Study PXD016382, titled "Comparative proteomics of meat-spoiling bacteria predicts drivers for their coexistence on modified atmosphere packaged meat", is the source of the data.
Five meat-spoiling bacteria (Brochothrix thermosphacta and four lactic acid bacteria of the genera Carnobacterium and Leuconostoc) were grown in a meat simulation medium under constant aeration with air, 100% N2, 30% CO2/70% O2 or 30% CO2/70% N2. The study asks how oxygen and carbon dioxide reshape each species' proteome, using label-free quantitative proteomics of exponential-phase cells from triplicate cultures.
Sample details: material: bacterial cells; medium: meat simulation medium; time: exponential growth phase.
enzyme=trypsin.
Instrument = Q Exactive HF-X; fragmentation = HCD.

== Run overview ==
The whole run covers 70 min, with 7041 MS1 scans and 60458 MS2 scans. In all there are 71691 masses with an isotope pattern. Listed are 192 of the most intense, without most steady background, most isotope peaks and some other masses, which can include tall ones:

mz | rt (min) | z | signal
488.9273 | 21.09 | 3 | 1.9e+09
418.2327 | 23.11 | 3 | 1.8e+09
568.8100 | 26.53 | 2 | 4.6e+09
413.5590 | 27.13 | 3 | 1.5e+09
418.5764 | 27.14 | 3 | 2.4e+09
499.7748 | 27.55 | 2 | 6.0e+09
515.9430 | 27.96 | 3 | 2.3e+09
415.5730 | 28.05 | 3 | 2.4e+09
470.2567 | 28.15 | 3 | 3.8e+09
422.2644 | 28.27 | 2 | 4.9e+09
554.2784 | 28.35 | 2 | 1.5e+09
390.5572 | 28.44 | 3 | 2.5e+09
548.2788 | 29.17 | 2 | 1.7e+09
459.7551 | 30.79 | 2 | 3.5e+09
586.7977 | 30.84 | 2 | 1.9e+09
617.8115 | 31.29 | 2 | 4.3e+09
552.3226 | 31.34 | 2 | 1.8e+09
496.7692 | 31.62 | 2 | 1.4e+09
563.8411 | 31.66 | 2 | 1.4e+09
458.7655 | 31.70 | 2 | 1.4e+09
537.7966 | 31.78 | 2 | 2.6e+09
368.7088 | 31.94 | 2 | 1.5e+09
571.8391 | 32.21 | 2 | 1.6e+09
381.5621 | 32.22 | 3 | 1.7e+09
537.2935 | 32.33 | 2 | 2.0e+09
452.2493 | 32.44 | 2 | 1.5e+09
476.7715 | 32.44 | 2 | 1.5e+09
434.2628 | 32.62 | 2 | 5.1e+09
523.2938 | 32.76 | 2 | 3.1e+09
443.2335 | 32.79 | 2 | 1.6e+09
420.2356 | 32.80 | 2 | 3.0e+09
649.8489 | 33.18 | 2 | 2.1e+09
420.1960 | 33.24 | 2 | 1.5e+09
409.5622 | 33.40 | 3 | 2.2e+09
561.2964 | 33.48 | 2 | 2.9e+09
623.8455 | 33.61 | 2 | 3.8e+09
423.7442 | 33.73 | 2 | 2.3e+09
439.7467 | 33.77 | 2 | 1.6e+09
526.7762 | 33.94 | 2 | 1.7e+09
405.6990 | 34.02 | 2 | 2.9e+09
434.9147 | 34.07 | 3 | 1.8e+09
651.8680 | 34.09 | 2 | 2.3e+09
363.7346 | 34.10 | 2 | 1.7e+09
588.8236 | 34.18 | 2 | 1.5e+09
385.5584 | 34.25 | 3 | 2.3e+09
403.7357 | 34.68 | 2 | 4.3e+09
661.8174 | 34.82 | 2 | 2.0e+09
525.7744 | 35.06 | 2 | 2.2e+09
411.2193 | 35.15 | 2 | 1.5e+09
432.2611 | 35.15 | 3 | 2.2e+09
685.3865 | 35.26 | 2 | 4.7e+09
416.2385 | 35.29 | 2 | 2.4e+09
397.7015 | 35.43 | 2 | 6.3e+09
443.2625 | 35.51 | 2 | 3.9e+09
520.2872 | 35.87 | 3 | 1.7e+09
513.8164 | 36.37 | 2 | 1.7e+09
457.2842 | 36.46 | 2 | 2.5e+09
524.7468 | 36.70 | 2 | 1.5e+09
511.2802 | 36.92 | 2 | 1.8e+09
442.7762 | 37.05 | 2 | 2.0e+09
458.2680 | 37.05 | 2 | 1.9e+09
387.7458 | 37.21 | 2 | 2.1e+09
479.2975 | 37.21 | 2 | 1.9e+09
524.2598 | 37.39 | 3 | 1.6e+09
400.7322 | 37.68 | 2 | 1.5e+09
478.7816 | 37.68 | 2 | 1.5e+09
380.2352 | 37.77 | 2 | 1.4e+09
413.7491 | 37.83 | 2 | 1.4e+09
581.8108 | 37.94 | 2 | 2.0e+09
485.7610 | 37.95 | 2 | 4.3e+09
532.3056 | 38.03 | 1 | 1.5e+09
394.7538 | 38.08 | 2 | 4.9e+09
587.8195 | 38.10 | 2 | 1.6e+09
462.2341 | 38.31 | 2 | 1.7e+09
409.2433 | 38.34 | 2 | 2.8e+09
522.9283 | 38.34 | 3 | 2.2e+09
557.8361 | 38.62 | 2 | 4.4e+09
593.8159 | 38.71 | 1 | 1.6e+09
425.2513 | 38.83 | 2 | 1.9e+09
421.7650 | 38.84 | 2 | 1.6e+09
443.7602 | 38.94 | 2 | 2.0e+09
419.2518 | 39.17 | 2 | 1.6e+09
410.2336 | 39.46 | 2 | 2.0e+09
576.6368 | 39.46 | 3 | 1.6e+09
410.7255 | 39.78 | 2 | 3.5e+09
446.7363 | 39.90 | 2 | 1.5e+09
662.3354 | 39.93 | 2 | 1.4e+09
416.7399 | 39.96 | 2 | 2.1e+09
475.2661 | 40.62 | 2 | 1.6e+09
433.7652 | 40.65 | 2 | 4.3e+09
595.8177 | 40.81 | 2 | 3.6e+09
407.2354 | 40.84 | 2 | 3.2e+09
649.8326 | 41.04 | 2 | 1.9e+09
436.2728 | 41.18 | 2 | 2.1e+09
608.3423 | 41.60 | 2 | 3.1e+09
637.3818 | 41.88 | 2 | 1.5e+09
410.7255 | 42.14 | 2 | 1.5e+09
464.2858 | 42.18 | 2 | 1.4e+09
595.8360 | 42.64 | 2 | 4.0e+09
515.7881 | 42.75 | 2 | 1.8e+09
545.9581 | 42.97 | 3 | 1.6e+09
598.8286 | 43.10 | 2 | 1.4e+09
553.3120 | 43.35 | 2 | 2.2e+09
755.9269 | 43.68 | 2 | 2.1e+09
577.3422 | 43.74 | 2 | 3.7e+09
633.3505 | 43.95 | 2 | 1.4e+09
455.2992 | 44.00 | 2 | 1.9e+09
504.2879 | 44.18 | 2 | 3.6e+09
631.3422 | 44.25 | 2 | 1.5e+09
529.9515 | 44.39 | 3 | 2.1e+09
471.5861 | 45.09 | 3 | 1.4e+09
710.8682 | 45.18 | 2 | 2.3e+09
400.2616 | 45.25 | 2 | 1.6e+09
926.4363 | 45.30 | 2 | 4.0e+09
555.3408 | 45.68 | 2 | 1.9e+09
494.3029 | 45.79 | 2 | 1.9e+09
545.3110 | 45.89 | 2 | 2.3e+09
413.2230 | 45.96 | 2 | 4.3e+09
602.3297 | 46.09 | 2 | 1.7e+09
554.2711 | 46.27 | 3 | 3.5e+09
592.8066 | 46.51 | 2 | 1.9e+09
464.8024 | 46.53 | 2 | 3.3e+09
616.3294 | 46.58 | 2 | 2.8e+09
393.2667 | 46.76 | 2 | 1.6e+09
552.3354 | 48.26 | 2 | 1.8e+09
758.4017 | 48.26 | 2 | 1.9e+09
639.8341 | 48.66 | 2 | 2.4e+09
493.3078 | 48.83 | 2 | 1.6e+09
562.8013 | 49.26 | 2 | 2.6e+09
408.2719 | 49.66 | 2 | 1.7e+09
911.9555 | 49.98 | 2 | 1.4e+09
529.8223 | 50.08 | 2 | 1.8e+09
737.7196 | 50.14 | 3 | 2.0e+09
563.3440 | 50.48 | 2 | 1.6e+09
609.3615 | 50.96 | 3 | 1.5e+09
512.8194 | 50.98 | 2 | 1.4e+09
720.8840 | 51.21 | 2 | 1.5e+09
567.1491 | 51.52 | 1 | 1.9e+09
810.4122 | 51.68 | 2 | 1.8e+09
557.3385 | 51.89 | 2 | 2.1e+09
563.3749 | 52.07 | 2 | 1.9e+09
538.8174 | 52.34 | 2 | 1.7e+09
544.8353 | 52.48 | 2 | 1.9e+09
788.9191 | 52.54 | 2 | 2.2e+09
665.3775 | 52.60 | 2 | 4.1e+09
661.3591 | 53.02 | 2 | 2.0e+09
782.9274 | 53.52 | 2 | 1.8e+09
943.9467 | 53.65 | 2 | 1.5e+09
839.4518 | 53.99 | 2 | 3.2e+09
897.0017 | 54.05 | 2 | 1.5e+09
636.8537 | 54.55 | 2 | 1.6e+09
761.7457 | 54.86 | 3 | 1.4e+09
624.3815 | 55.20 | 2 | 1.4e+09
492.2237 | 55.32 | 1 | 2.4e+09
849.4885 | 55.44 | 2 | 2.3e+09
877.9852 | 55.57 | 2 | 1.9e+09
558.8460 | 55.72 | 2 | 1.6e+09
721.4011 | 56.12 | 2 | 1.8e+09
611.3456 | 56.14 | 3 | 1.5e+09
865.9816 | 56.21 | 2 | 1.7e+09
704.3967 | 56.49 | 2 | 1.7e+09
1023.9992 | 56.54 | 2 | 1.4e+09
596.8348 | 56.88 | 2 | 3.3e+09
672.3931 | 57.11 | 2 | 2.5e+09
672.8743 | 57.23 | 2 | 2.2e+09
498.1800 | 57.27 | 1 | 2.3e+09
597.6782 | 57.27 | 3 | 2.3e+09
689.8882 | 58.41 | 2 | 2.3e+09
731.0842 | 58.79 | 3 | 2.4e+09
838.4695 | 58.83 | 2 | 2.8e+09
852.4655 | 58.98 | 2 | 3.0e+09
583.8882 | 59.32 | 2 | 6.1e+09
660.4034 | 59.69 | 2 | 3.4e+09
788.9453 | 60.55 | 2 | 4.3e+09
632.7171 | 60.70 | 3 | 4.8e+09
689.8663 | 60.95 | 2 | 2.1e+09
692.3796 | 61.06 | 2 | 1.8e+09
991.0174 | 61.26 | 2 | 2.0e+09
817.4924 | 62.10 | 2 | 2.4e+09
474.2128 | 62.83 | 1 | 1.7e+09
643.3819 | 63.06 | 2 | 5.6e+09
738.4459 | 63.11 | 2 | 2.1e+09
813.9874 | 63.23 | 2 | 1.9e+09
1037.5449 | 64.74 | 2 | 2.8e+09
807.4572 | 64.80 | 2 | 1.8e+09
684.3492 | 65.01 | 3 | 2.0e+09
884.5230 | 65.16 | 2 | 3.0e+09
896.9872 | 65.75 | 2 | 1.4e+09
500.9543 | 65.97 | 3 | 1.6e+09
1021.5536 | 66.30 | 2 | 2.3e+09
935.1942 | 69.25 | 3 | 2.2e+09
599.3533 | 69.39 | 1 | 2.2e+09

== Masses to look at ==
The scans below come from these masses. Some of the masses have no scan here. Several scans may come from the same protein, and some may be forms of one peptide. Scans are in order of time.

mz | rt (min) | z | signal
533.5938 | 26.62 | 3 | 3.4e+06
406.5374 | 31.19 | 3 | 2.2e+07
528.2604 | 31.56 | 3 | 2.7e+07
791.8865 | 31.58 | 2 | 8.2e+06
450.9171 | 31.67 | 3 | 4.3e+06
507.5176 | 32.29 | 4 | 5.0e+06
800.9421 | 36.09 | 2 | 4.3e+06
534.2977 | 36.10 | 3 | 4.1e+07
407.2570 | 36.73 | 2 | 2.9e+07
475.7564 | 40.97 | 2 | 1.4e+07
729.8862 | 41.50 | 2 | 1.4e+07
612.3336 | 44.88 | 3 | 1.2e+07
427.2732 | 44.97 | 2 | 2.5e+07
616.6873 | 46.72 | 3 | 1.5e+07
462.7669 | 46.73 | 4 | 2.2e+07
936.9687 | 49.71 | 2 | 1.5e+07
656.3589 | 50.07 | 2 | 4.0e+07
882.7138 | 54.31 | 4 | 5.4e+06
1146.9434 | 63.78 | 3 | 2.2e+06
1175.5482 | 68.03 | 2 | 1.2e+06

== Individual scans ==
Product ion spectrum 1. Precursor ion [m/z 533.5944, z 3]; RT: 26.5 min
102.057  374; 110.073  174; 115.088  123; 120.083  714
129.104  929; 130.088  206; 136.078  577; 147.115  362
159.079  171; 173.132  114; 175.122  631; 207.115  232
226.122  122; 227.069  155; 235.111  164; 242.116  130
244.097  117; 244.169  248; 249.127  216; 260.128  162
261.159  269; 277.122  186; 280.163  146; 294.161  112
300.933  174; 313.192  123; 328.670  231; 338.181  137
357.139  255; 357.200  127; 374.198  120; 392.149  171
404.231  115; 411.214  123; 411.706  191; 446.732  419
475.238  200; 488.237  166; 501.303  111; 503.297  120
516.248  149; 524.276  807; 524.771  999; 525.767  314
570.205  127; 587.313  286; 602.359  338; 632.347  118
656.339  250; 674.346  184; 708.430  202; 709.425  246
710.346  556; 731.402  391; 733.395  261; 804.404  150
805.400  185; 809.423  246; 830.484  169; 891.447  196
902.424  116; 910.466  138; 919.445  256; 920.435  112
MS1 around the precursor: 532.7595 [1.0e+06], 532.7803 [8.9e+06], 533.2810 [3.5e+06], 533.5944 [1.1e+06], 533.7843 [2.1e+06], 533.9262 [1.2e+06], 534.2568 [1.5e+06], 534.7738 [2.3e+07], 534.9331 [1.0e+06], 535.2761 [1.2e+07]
Peak annotations: {"a1": 102.06, "y1-H2O": 129.10, "y1-NH3": 130.09, "imm. Y": 136.08, "y1": 147.12, "b2-NH3": 227.07, "b2": 244.10, "y2": 244.17, "y6-H2O++": 357.20, "y5": 602.36, "y6": 731.40}
Match: ENNM[+15.9949]TYVETEKPK, 0.99
Source protein: Endonuclease MutS2 (mutSB, A0A1D2L830)
Another precursor seems to contribute: VSM[+15.9949]TEVAGTR/2 at m/z 533.77, with y1 175.12, y4 404.23, y5 503.30, y6 632.35, y7 733.40

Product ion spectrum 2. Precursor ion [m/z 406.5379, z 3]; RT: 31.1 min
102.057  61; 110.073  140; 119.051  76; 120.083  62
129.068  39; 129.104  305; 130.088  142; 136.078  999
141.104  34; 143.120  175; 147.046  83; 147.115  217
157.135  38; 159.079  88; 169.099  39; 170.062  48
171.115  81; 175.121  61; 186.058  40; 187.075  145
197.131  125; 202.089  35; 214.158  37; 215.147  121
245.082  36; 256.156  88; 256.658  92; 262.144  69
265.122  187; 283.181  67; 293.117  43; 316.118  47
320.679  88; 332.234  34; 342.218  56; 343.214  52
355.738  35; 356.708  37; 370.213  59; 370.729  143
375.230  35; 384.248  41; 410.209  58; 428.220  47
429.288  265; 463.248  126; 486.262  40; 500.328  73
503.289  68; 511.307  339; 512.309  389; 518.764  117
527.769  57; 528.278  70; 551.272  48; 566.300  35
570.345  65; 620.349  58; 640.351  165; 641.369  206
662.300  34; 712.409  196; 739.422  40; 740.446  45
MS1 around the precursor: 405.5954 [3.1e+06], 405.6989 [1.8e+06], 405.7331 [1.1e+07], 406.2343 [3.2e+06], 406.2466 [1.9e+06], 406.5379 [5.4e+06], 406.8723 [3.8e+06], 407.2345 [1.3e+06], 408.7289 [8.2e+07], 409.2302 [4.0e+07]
Peak annotations: {"imm. E": 102.06, "imm. H": 110.07, "y1-H2O": 129.10, "y1-NH3": 130.09, "imm. Y": 136.08, "y1": 147.12, "y2": 262.14, "a2": 265.12, "b2": 293.12, "internal EDA": 316.12, "y5++": 320.68, "y6++": 370.21, "y3": 375.23, "y8++": 463.25, "y4-NH3": 486.26, "y4": 503.29, "y9-H2O++": 518.76, "y9++": 527.77, "y5": 640.35, "y6": 739.42}
Match: YEDAVHQLDK, 0.99
Source protein: Endonuclease MutS2 (mutSB, A0A1D2L830)

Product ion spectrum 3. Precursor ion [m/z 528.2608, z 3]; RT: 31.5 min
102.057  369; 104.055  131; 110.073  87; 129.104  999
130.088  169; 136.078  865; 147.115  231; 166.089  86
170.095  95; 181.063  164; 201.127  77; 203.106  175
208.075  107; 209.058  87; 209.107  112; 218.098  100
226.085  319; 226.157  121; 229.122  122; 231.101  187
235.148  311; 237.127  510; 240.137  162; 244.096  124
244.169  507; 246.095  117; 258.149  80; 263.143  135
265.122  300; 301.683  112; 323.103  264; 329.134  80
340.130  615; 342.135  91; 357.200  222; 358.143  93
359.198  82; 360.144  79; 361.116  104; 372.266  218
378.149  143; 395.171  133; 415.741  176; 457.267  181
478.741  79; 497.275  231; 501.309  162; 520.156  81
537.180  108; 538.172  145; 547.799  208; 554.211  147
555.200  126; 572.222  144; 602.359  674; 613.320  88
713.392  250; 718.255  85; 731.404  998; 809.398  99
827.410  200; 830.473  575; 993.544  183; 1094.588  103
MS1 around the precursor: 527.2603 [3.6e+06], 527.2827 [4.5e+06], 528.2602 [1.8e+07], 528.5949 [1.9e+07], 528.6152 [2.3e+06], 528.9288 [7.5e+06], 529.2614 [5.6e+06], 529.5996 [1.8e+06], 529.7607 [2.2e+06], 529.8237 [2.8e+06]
Compared with scan 1, this peptide measures about 16.00 Da lighter. Recurring here: scan 1's b2, y1, y2, y5 and y6.
Peak annotations: {"a1": 102.06, "imm. M": 104.06, "y1-H2O": 129.10, "y1-NH3": 130.09, "imm. Y": 136.08, "y1": 147.12, "internal VE-CO": 201.13, "internal ET-CO": 203.11, "internal NM-CO": 218.10, "b2-H2O": 226.09, "y2-H2O": 226.16, "internal VE": 229.12, "internal ET": 231.10, "internal YV-CO": 235.15, "internal TY-CO": 237.13, "internal EK-H2O": 240.14, "b2": 244.10, "y2": 244.17, "internal NM": 246.10, "internal EK": 258.15, "internal YV": 263.14, "internal TY": 265.12, "y5++": 301.68, "b3-H2O": 340.13, "internal ETE-H2O": 342.14, "y6-H2O++": 357.20, "b3": 358.14, "internal TEK": 359.20, "internal ETE": 360.14, "y3": 372.27, "y7++": 415.74, "y8++": 497.28, "y4": 501.31, "y9++": 547.80, "b5-H2O": 572.22, "y5": 602.36, "y10++": 613.32, "y6-H2O": 713.39, "y6": 731.40, "y7": 830.47, "y8": 993.54, "y9": 1094.59}
Match: ENNMTYVETEKPK, 0.99
Source protein: Endonuclease MutS2 (mutSB, A0A1D2L830)

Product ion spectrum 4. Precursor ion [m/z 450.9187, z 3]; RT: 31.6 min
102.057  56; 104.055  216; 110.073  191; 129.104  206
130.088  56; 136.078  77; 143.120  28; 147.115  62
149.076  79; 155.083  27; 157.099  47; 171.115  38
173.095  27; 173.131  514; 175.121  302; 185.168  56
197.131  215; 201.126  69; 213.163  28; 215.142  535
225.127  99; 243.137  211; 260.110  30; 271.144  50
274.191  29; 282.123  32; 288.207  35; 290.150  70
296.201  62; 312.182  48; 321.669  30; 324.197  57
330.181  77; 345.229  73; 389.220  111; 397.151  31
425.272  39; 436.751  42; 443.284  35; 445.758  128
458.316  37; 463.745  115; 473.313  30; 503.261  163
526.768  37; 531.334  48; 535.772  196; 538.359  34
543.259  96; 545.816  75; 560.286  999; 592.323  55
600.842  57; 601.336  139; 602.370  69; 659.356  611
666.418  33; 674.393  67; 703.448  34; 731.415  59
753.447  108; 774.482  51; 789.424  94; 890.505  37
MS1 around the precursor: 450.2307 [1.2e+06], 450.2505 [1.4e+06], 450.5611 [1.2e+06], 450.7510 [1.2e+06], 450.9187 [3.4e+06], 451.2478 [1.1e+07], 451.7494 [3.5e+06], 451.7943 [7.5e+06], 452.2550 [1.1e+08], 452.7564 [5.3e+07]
Peak annotations: {"imm. M": 104.06, "imm. H": 110.07, "y1": 175.12, "b2": 260.11, "y2": 312.18, "y3": 425.27, "y7-H2O++": 436.75, "y7++": 445.76, "y4": 538.36, "y9++": 545.82, "y10-H2O++": 600.84, "y10-NH3++": 601.34, "y5": 666.42, "y6": 753.45, "y7": 890.51}
Match: MQSIHSQLIHR selected as M+1, 0.98
Source protein: Putative Esterase/lipase (BTBSAS_120032, A0A2X0QE42)

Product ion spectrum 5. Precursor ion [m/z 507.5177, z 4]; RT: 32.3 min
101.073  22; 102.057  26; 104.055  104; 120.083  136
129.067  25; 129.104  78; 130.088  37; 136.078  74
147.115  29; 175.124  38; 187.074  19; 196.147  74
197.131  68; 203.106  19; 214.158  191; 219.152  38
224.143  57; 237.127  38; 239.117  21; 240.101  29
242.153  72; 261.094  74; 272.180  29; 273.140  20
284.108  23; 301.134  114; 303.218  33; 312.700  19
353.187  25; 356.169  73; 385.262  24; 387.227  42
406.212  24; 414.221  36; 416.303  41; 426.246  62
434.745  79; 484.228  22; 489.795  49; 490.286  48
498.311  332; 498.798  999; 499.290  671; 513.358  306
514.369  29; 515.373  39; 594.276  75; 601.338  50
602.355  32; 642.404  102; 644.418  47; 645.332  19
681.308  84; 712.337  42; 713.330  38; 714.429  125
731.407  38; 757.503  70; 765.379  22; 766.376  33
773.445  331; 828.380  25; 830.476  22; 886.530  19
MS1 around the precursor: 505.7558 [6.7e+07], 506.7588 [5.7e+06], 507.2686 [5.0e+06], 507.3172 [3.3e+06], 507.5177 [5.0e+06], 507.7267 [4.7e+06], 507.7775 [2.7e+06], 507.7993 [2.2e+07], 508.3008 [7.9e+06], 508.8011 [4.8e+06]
Peak annotations: {"imm. E": 102.06, "imm. M": 104.06, "y1-H2O": 129.10, "y1-NH3": 130.09, "imm. Y": 136.08, "y1": 147.12, "b2": 203.11, "y4-H2O++": 242.15, "y5": 602.36, "y6": 731.41, "y7": 830.48}
Match: TTIKENNMTYVETEKPK selected as M+1, 0.75
Source protein: Endonuclease MutS2 (mutSB, A0A1D2L830), if the peptide is right

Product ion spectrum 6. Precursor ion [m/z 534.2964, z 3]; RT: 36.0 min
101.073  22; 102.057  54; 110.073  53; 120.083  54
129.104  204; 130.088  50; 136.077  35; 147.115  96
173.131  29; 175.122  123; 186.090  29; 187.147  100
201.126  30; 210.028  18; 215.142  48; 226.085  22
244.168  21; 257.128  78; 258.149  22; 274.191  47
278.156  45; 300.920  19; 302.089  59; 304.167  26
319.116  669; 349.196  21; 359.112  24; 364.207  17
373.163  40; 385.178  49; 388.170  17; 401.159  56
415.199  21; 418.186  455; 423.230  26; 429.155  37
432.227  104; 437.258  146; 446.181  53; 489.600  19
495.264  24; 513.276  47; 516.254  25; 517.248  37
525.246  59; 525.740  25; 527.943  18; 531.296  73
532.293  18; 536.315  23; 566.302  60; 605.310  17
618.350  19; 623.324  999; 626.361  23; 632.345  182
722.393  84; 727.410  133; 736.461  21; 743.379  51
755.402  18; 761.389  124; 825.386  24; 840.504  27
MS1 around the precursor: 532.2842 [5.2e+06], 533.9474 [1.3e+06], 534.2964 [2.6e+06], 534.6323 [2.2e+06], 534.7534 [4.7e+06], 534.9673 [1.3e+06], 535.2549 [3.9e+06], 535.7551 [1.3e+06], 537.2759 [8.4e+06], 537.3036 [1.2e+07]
Peak annotations: {"imm. Q": 101.07, "imm. E": 102.06, "y1": 175.12, "a2": 187.15, "b2": 215.14, "y2": 304.17, "b7++": 364.21, "internal PATD": 385.18, "y3-NH3": 415.20, "y3": 432.23, "y4": 531.30, "y5": 632.35, "b7": 727.41, "y6-H2O": 743.38, "y6": 761.39}
Match: TLKPATDIETVQER, 0.99
Source protein: Endonuclease MutS2 (mutSB, A0A1D2L830)

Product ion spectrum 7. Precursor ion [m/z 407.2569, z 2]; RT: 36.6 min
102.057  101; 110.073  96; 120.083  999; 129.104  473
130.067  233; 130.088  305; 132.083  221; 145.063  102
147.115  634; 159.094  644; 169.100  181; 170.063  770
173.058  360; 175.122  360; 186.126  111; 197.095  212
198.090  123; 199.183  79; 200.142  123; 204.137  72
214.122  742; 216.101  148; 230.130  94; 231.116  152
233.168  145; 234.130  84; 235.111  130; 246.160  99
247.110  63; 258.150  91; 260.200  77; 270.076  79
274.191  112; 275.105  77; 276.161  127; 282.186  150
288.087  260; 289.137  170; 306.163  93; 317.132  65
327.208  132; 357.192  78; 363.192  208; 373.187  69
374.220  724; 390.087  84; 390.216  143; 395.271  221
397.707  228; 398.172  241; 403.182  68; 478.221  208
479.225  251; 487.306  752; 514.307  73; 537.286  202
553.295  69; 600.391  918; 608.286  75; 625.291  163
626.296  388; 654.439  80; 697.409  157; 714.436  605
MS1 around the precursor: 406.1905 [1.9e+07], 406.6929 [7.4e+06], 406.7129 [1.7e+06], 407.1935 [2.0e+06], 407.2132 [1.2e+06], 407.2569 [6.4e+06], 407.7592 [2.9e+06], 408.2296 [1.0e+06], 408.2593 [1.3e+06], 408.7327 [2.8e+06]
Peak annotations: {"y1": 175.12, "a2": 186.13, "b2-NH3": 197.10, "b2": 214.12, "y2": 246.16, "b3": 327.21, "y3-NH3": 357.19, "y3": 374.22, "y4": 487.31, "y5": 600.39, "y6-NH3": 697.41, "y6": 714.44}
Match: VNLIQAR, 0.99
Source protein: Endonuclease MutS2 (mutSB, A0A1D2L830)

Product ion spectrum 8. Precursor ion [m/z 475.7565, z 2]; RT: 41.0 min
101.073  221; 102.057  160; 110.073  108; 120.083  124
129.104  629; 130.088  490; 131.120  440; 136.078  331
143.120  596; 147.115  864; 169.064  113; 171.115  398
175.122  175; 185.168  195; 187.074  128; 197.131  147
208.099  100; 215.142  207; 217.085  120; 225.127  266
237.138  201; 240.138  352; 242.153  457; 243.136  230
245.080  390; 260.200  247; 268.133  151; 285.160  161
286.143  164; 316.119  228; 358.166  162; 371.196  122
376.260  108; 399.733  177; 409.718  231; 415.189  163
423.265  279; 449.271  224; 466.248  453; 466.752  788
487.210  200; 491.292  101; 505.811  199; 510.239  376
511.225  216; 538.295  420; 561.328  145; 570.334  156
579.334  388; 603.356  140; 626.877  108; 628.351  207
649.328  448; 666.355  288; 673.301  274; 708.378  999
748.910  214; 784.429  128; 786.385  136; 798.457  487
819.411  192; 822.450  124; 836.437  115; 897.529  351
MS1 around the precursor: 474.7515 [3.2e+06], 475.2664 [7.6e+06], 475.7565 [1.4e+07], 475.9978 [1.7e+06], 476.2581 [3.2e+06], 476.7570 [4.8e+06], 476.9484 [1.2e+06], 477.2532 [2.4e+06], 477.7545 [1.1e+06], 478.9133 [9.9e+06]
Peak annotations: {"a1": 101.07, "y1-H2O": 129.10, "y1-NH3": 130.09, "imm. Y": 136.08, "y1": 147.12, "b2-NH3": 169.06, "y2": 260.20, "b3-NH3": 268.13, "b3": 285.16, "y3": 423.27, "parent-H2O++": 466.75, "b5-H2O": 510.24, "b5-NH3": 511.23, "y4": 538.30, "y5-NH3": 649.33, "y5": 666.36, "b6-H2O": 673.30, "b7-H2O": 786.39, "y7": 822.45}
Match: QGVQDYLK, 0.99
Source protein: Endonuclease MutS2 (mutSB, A0A1D2L830)
Another precursor seems to contribute: LQEIGSFR/2 at m/z 475.27, with y1 175.12, b2 242.15, b3 371.20, y4 466.25, y5 579.33, y6 708.38, y7 836.44

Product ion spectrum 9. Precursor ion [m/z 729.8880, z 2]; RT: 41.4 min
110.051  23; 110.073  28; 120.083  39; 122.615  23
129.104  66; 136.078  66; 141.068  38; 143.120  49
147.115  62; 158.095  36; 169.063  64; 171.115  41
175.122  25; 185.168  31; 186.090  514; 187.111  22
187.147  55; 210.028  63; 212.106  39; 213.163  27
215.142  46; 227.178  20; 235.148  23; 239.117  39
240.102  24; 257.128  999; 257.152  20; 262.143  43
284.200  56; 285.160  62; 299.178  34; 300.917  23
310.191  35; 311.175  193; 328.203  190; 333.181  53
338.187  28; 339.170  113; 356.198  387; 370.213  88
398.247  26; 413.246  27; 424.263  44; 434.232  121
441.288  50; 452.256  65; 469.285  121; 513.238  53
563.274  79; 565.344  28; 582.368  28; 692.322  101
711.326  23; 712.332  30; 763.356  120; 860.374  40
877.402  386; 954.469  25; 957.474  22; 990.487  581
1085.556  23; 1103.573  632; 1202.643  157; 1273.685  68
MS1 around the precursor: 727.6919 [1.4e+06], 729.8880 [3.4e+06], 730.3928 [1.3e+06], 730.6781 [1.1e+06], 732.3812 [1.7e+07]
Peak annotations: {"y1-H2O": 129.10, "internal AV-CO": 143.12, "y1": 147.12, "a2": 158.10, "b2-NH3": 169.06, "internal AV": 171.12, "internal VI-CO": 185.17, "b2": 186.09, "internal VI": 213.16, "internal IL": 227.18, "b3-H2O": 239.12, "b3-NH3": 240.10, "b3": 257.13, "y2": 262.14, "internal AVI": 284.20, "internal NAV": 285.16, "internal LNA": 299.18, "a4": 328.20, "y3": 333.18, "b4-H2O": 338.19, "b4-NH3": 339.17, "b4": 356.20, "internal NAVI": 398.25, "y4": 434.23, "a5": 441.29, "b5-NH3": 452.26, "b5": 469.29, "y5": 563.27, "b6-NH3": 565.34, "b6": 582.37, "y6": 692.32, "y7": 763.36, "y8-NH3": 860.37, "y8": 877.40, "y9": 990.49, "y10-H2O": 1085.56, "y10": 1103.57, "y11": 1202.64, "y12": 1273.69}
Match: ANAVILNAEETADK, 0.98
Source protein: Endonuclease MutS2 (mutSB, A0A1D2L830)

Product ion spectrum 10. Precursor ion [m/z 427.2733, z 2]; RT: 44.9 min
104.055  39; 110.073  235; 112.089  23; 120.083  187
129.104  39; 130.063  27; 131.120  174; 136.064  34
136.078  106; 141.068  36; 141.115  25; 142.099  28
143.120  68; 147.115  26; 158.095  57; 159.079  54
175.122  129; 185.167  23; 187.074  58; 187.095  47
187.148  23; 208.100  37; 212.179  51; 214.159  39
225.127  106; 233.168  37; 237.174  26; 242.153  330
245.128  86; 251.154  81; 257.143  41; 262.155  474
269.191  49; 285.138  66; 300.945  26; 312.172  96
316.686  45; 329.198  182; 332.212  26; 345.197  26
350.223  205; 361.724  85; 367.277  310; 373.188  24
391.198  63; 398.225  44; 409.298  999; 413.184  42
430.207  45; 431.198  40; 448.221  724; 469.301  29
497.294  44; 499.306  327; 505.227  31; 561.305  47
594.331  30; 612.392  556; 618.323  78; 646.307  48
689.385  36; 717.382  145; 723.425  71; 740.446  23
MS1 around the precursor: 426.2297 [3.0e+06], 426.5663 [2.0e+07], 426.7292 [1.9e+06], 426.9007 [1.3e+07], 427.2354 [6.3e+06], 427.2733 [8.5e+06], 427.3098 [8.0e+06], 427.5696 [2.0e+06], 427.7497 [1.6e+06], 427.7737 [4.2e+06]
Peak annotations: {"imm. R-NH3": 112.09, "y1-NH3": 158.10, "y1": 175.12, "a2": 214.16, "b2-NH3": 225.13, "b2": 242.15, "y3-NH3": 312.17, "y3": 329.20, "y5": 499.31, "y6": 612.39, "y7-NH3": 723.43, "y7": 740.45}
Match: LQIGIPGR, 0.99
Source protein: Endonuclease MutS2 (mutSB, A0A1D2L830)

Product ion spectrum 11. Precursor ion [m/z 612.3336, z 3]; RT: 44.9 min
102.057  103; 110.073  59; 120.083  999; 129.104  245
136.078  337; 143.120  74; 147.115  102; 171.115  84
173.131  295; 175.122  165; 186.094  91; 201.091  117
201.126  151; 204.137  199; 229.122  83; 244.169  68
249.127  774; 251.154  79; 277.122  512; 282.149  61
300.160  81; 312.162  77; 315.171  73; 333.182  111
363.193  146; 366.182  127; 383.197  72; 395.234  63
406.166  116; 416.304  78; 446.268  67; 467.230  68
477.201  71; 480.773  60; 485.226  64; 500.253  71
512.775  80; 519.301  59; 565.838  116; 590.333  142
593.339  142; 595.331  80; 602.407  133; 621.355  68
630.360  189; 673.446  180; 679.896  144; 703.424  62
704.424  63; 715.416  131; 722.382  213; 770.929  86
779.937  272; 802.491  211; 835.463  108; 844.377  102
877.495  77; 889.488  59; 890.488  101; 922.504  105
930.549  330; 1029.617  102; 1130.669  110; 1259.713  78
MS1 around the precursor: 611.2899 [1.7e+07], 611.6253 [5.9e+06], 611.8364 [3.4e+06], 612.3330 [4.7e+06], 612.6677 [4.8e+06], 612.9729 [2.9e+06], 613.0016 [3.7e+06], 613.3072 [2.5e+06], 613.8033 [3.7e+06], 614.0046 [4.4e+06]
Peak annotations: {"imm. E": 102.06, "imm. F": 120.08, "internal AV-CO": 143.12, "internal AV": 171.12, "internal TV-CO": 173.13, "y1": 175.12, "internal EA": 201.09, "internal TV": 201.13, "internal VE": 229.12, "a2": 249.13, "b2": 277.12, "internal EAV-H2O": 282.15, "internal EAV": 300.16, "b3": 406.17, "y3": 416.30, "b4": 477.20, "y10++": 565.84, "y5": 602.41, "y11-H2O++": 621.36, "y11++": 630.36, "y6": 673.45, "y12++": 679.90, "y13++": 715.42, "y14-H2O++": 770.93, "y14++": 779.94, "y7": 802.49, "y8": 930.55, "y9": 1029.62, "y10": 1130.67, "y11": 1259.71}
Match: FEEAVETVQEASVLKR, 0.99
Source protein: Endonuclease MutS2 (mutSB, A0A1D2L830)
Another precursor seems to contribute: M[+15.9949]SHISTGGGASLEFIEGK/3 at m/z 612.97, with y1 147.12, y2 204.14, y3 333.18, y4 446.27, b4 485.23, y5 593.34, y6 722.38, y7 835.46, b9 844.38, y8 922.50

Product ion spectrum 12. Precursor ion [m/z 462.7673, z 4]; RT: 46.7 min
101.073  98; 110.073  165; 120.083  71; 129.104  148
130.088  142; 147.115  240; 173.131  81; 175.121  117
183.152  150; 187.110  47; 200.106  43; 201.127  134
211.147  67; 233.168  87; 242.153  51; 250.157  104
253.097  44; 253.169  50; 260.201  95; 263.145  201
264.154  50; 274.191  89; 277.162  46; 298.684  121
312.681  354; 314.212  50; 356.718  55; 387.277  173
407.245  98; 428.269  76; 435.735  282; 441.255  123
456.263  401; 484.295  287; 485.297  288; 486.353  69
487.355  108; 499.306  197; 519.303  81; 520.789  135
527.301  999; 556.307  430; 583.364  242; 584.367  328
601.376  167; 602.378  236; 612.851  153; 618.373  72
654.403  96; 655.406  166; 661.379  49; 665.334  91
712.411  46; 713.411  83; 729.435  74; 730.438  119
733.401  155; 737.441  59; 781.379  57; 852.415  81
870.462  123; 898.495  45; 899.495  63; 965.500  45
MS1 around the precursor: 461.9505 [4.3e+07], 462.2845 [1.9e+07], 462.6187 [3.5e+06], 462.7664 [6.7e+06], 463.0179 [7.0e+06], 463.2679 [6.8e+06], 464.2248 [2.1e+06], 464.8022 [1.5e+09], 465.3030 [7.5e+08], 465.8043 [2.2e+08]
Peak annotations: {"imm. H": 110.07, "y1-H2O": 129.10, "y1-NH3": 130.09, "y1": 147.12, "internal PL-CO": 183.15, "internal PL": 211.15, "internal LAG": 242.15, "internal HD": 253.10, "b2-NH3": 253.17, "y2": 260.20, "b5++": 264.15, "b6++": 312.68, "y3-NH3": 314.21, "a4": 428.27, "y8++": 435.74, "y13+++": 441.26, "b4": 456.26, "a5": 499.31, "y5": 519.30, "y10++": 520.79, "b5": 527.30, "y11++": 556.31, "y12++": 612.85, "y6": 618.37, "y13++": 661.38, "y7": 733.40, "b7": 737.44, "y8": 870.46}
Match: LRGEAPLAGIHDVGMALK, 0.99
Source protein: Endonuclease MutS2 (mutSB, A0A1D2L830)

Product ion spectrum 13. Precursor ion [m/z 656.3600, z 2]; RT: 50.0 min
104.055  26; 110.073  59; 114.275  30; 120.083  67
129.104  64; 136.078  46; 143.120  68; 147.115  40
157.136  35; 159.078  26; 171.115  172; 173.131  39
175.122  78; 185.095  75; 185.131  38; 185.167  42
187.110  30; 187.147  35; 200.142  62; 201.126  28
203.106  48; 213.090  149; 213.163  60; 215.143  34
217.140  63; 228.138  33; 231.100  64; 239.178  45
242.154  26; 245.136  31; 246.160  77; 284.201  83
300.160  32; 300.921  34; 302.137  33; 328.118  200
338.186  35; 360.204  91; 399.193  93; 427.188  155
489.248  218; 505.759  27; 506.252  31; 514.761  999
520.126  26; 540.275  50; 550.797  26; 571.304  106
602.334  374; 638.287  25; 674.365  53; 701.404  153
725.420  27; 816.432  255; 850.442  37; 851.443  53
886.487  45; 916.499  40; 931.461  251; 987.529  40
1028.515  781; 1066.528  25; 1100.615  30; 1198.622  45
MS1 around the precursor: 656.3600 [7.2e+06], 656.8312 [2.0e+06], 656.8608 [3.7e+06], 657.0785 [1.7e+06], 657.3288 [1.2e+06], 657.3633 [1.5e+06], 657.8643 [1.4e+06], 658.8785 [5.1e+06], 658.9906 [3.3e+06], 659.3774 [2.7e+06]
Peak annotations: {"a2": 143.12, "b2": 171.12, "y1": 175.12, "internal PD-CO": 185.10, "internal VI-CO": 185.17, "internal PD": 213.09, "internal VI": 213.16, "y2": 246.16, "b3": 284.20, "internal PDD": 328.12, "y3": 360.20, "internal PDDV": 427.19, "y4": 489.25, "y9-H2O++": 505.76, "y9-NH3++": 506.25, "y9++": 514.76, "internal PDDVI": 540.28, "y10++": 571.30, "y5": 602.33, "y6": 701.40, "y7": 816.43, "y8": 931.46, "y9": 1028.52, "y11": 1198.62}
Match: LGLPDDVIENAR, 0.99
Source protein: Endonuclease MutS2 (mutSB, A0A1D2L830)

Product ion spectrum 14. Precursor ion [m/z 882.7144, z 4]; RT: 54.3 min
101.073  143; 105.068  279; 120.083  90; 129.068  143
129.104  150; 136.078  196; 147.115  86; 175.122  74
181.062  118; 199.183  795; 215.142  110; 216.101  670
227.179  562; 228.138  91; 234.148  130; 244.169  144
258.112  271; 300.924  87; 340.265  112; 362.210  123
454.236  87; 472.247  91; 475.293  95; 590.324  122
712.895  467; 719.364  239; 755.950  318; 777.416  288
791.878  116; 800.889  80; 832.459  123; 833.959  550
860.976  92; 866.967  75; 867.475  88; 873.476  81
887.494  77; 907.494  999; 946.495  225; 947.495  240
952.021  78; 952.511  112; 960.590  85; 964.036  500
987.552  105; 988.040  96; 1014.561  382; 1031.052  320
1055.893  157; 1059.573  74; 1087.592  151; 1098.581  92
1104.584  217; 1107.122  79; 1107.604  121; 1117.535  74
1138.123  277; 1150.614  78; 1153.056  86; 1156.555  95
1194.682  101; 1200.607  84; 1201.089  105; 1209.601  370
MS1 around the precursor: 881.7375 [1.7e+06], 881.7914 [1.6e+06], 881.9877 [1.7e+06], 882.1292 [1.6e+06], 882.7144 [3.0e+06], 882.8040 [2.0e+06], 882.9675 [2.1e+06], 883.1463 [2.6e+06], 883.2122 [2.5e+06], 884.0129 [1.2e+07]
Peak annotations: {"imm. Q": 101.07, "imm. F": 120.08, "y1": 175.12, "b2": 216.10, "internal GGI": 228.14, "internal TLF": 362.21, "y12++": 712.90, "y13++": 777.42, "b16-H2O++": 791.88, "b16++": 800.89, "y14++": 833.96, "y15++": 907.49, "y16++": 964.04, "y17++": 1014.56, "y19-NH3++": 1098.58, "y30+++": 1104.58, "y20++": 1150.61, "b11": 1156.56}
Match: SQFGGIVHDQSASGQTLFIEPQAVVELNNERR selected as M+1, 0.90
Source protein: Endonuclease MutS2 (mutSB, A0A1D2L830)

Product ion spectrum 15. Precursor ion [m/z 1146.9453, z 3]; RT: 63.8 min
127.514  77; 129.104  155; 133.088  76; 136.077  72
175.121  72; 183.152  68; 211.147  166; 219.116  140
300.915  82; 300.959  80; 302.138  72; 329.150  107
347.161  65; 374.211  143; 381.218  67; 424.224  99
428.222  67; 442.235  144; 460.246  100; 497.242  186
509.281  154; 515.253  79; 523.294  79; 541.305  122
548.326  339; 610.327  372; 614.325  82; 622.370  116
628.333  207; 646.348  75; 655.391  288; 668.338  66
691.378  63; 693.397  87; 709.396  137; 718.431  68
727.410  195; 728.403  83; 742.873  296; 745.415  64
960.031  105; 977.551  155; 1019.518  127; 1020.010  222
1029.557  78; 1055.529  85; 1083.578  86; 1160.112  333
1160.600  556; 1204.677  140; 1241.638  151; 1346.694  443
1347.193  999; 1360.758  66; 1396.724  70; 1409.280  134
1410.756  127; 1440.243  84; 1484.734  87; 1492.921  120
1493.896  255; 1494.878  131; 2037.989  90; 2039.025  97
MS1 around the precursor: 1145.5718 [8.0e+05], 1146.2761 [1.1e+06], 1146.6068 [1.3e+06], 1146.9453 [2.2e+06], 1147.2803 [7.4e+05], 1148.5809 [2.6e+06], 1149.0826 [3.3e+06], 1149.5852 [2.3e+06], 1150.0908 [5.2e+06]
Peak annotations: {"imm. Y": 136.08, "y1": 175.12, "b4-H2O": 329.15, "b4": 347.16, "internal PIY": 374.21, "b5-H2O": 442.24, "b5": 460.25, "b6-H2O": 541.31, "y4": 548.33, "b7-H2O": 628.33, "b7": 646.35, "internal PIYPLA": 655.39, "y6": 718.43, "b8-H2O": 727.41, "b8": 745.42, "y17++": 1020.01, "y18++": 1055.53, "y9": 1083.58, "y20++": 1160.60, "y23++": 1347.19, "y24++": 1396.72, "y25++": 1440.24}
Match: TTGSIVSVPIYPLAPQN[+0.9840]SYHEVFSMAVPLYR selected as M+1, 0.70; alternatively TTGSIVSVPIYPLAPQ[+0.9840]NSYHEVFSMAVPLYR selected as M+1, 0.15; alternatively TTGSIVSVPIYPLAPQNSYHEVFSMAVPLYR selected as M+2, 0.05
Source protein: Putative Esterase/lipase (BTBSAS_120032, A0A2X0QE42)

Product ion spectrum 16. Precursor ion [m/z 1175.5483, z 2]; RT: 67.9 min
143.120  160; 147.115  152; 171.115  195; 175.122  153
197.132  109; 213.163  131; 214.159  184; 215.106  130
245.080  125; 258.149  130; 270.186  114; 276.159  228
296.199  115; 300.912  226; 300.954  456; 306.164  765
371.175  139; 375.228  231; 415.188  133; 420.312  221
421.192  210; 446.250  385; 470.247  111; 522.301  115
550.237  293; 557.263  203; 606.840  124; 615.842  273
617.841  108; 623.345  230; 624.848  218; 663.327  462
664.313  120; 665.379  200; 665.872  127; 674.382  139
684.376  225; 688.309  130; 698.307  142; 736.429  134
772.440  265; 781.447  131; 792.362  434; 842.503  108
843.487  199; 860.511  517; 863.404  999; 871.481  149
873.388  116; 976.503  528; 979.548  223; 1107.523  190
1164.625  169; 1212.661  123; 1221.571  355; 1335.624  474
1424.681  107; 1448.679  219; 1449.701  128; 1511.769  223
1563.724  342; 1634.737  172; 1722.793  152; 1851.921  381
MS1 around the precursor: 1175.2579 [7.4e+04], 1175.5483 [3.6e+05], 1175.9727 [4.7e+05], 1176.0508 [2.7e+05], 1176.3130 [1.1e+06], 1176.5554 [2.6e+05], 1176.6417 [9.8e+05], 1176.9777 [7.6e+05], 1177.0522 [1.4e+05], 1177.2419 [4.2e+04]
Peak annotations: {"a2": 143.12, "b2": 171.12, "y1": 175.12, "b3": 270.19, "y2": 306.16, "y3": 421.19, "y4": 550.24, "y5": 663.33, "b7-H2O": 698.31, "y6": 792.36, "y7": 863.40, "y8": 976.50, "y9": 1107.52, "y10": 1221.57, "y11": 1335.62, "y12": 1448.68, "y13": 1563.72}
Match: GLVDEDSADLNNMIAELEDMR, 0.99
Source protein: Endonuclease MutS2 (mutSB, A0A1D2L830)

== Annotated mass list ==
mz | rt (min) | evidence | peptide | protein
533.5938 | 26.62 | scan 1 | ENNM[+15.9949]TYVETEKPK | mutSB
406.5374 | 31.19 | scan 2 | YEDAVHQLDK | mutSB
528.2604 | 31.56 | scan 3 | ENNMTYVETEKPK | mutSB
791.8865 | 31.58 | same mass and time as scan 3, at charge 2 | ENNMTYVETEKPK | mutSB
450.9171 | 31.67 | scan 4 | MQSIHSQLIHR selected as M+1 | Putative Esterase/lipase (A0A2X0QE42)
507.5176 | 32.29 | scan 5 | TTIKENNMTYVETEKPK selected as M+1 (uncertain) | mutSB, if the peptide is right
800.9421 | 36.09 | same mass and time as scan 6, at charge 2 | TLKPATDIETVQER | mutSB
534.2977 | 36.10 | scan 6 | TLKPATDIETVQER | mutSB
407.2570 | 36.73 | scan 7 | VNLIQAR | mutSB
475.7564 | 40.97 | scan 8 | QGVQDYLK | mutSB
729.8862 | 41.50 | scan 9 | ANAVILNAEETADK | mutSB
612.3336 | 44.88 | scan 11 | FEEAVETVQEASVLKR | mutSB
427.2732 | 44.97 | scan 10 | LQIGIPGR | mutSB
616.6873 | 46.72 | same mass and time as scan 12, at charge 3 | LRGEAPLAGIHDVGMALK | mutSB
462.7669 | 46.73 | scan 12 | LRGEAPLAGIHDVGMALK | mutSB
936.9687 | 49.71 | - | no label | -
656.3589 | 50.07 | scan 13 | LGLPDDVIENAR | mutSB
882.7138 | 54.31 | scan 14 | SQFGGIVHDQSASGQTLFIEPQAVVELNNERR selected as M+1 | mutSB
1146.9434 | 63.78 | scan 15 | TTGSIVSVPIYPLAPQN[+0.9840]SYHEVFSMAVPLYR selected as M+1 (uncertain) | Putative Esterase/lipase (A0A2X0QE42)
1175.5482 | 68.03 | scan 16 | GLVDEDSADLNNMIAELEDMR | mutSB

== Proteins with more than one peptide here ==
- Scans 1, 2, 3, 6, 7, 8, 9, 10, 11, 12, 13, 14 and 16: 12 peptides of Endonuclease MutS2 (mutSB, A0A1D2L830). These scans cover residues 33-46, 59-76, 207-238, 302-308, 481-488, 498-530, 537-552, 576-589, 679-691, 716-725 and 751-758 of its 784 residues. Scan 5 may belong here too.
- Scans 4 and 15: 2 peptides of Putative Esterase/lipase (BTBSAS_120032, A0A2X0QE42). These scans cover residues 1-11 and 107-137 of its 303 residues.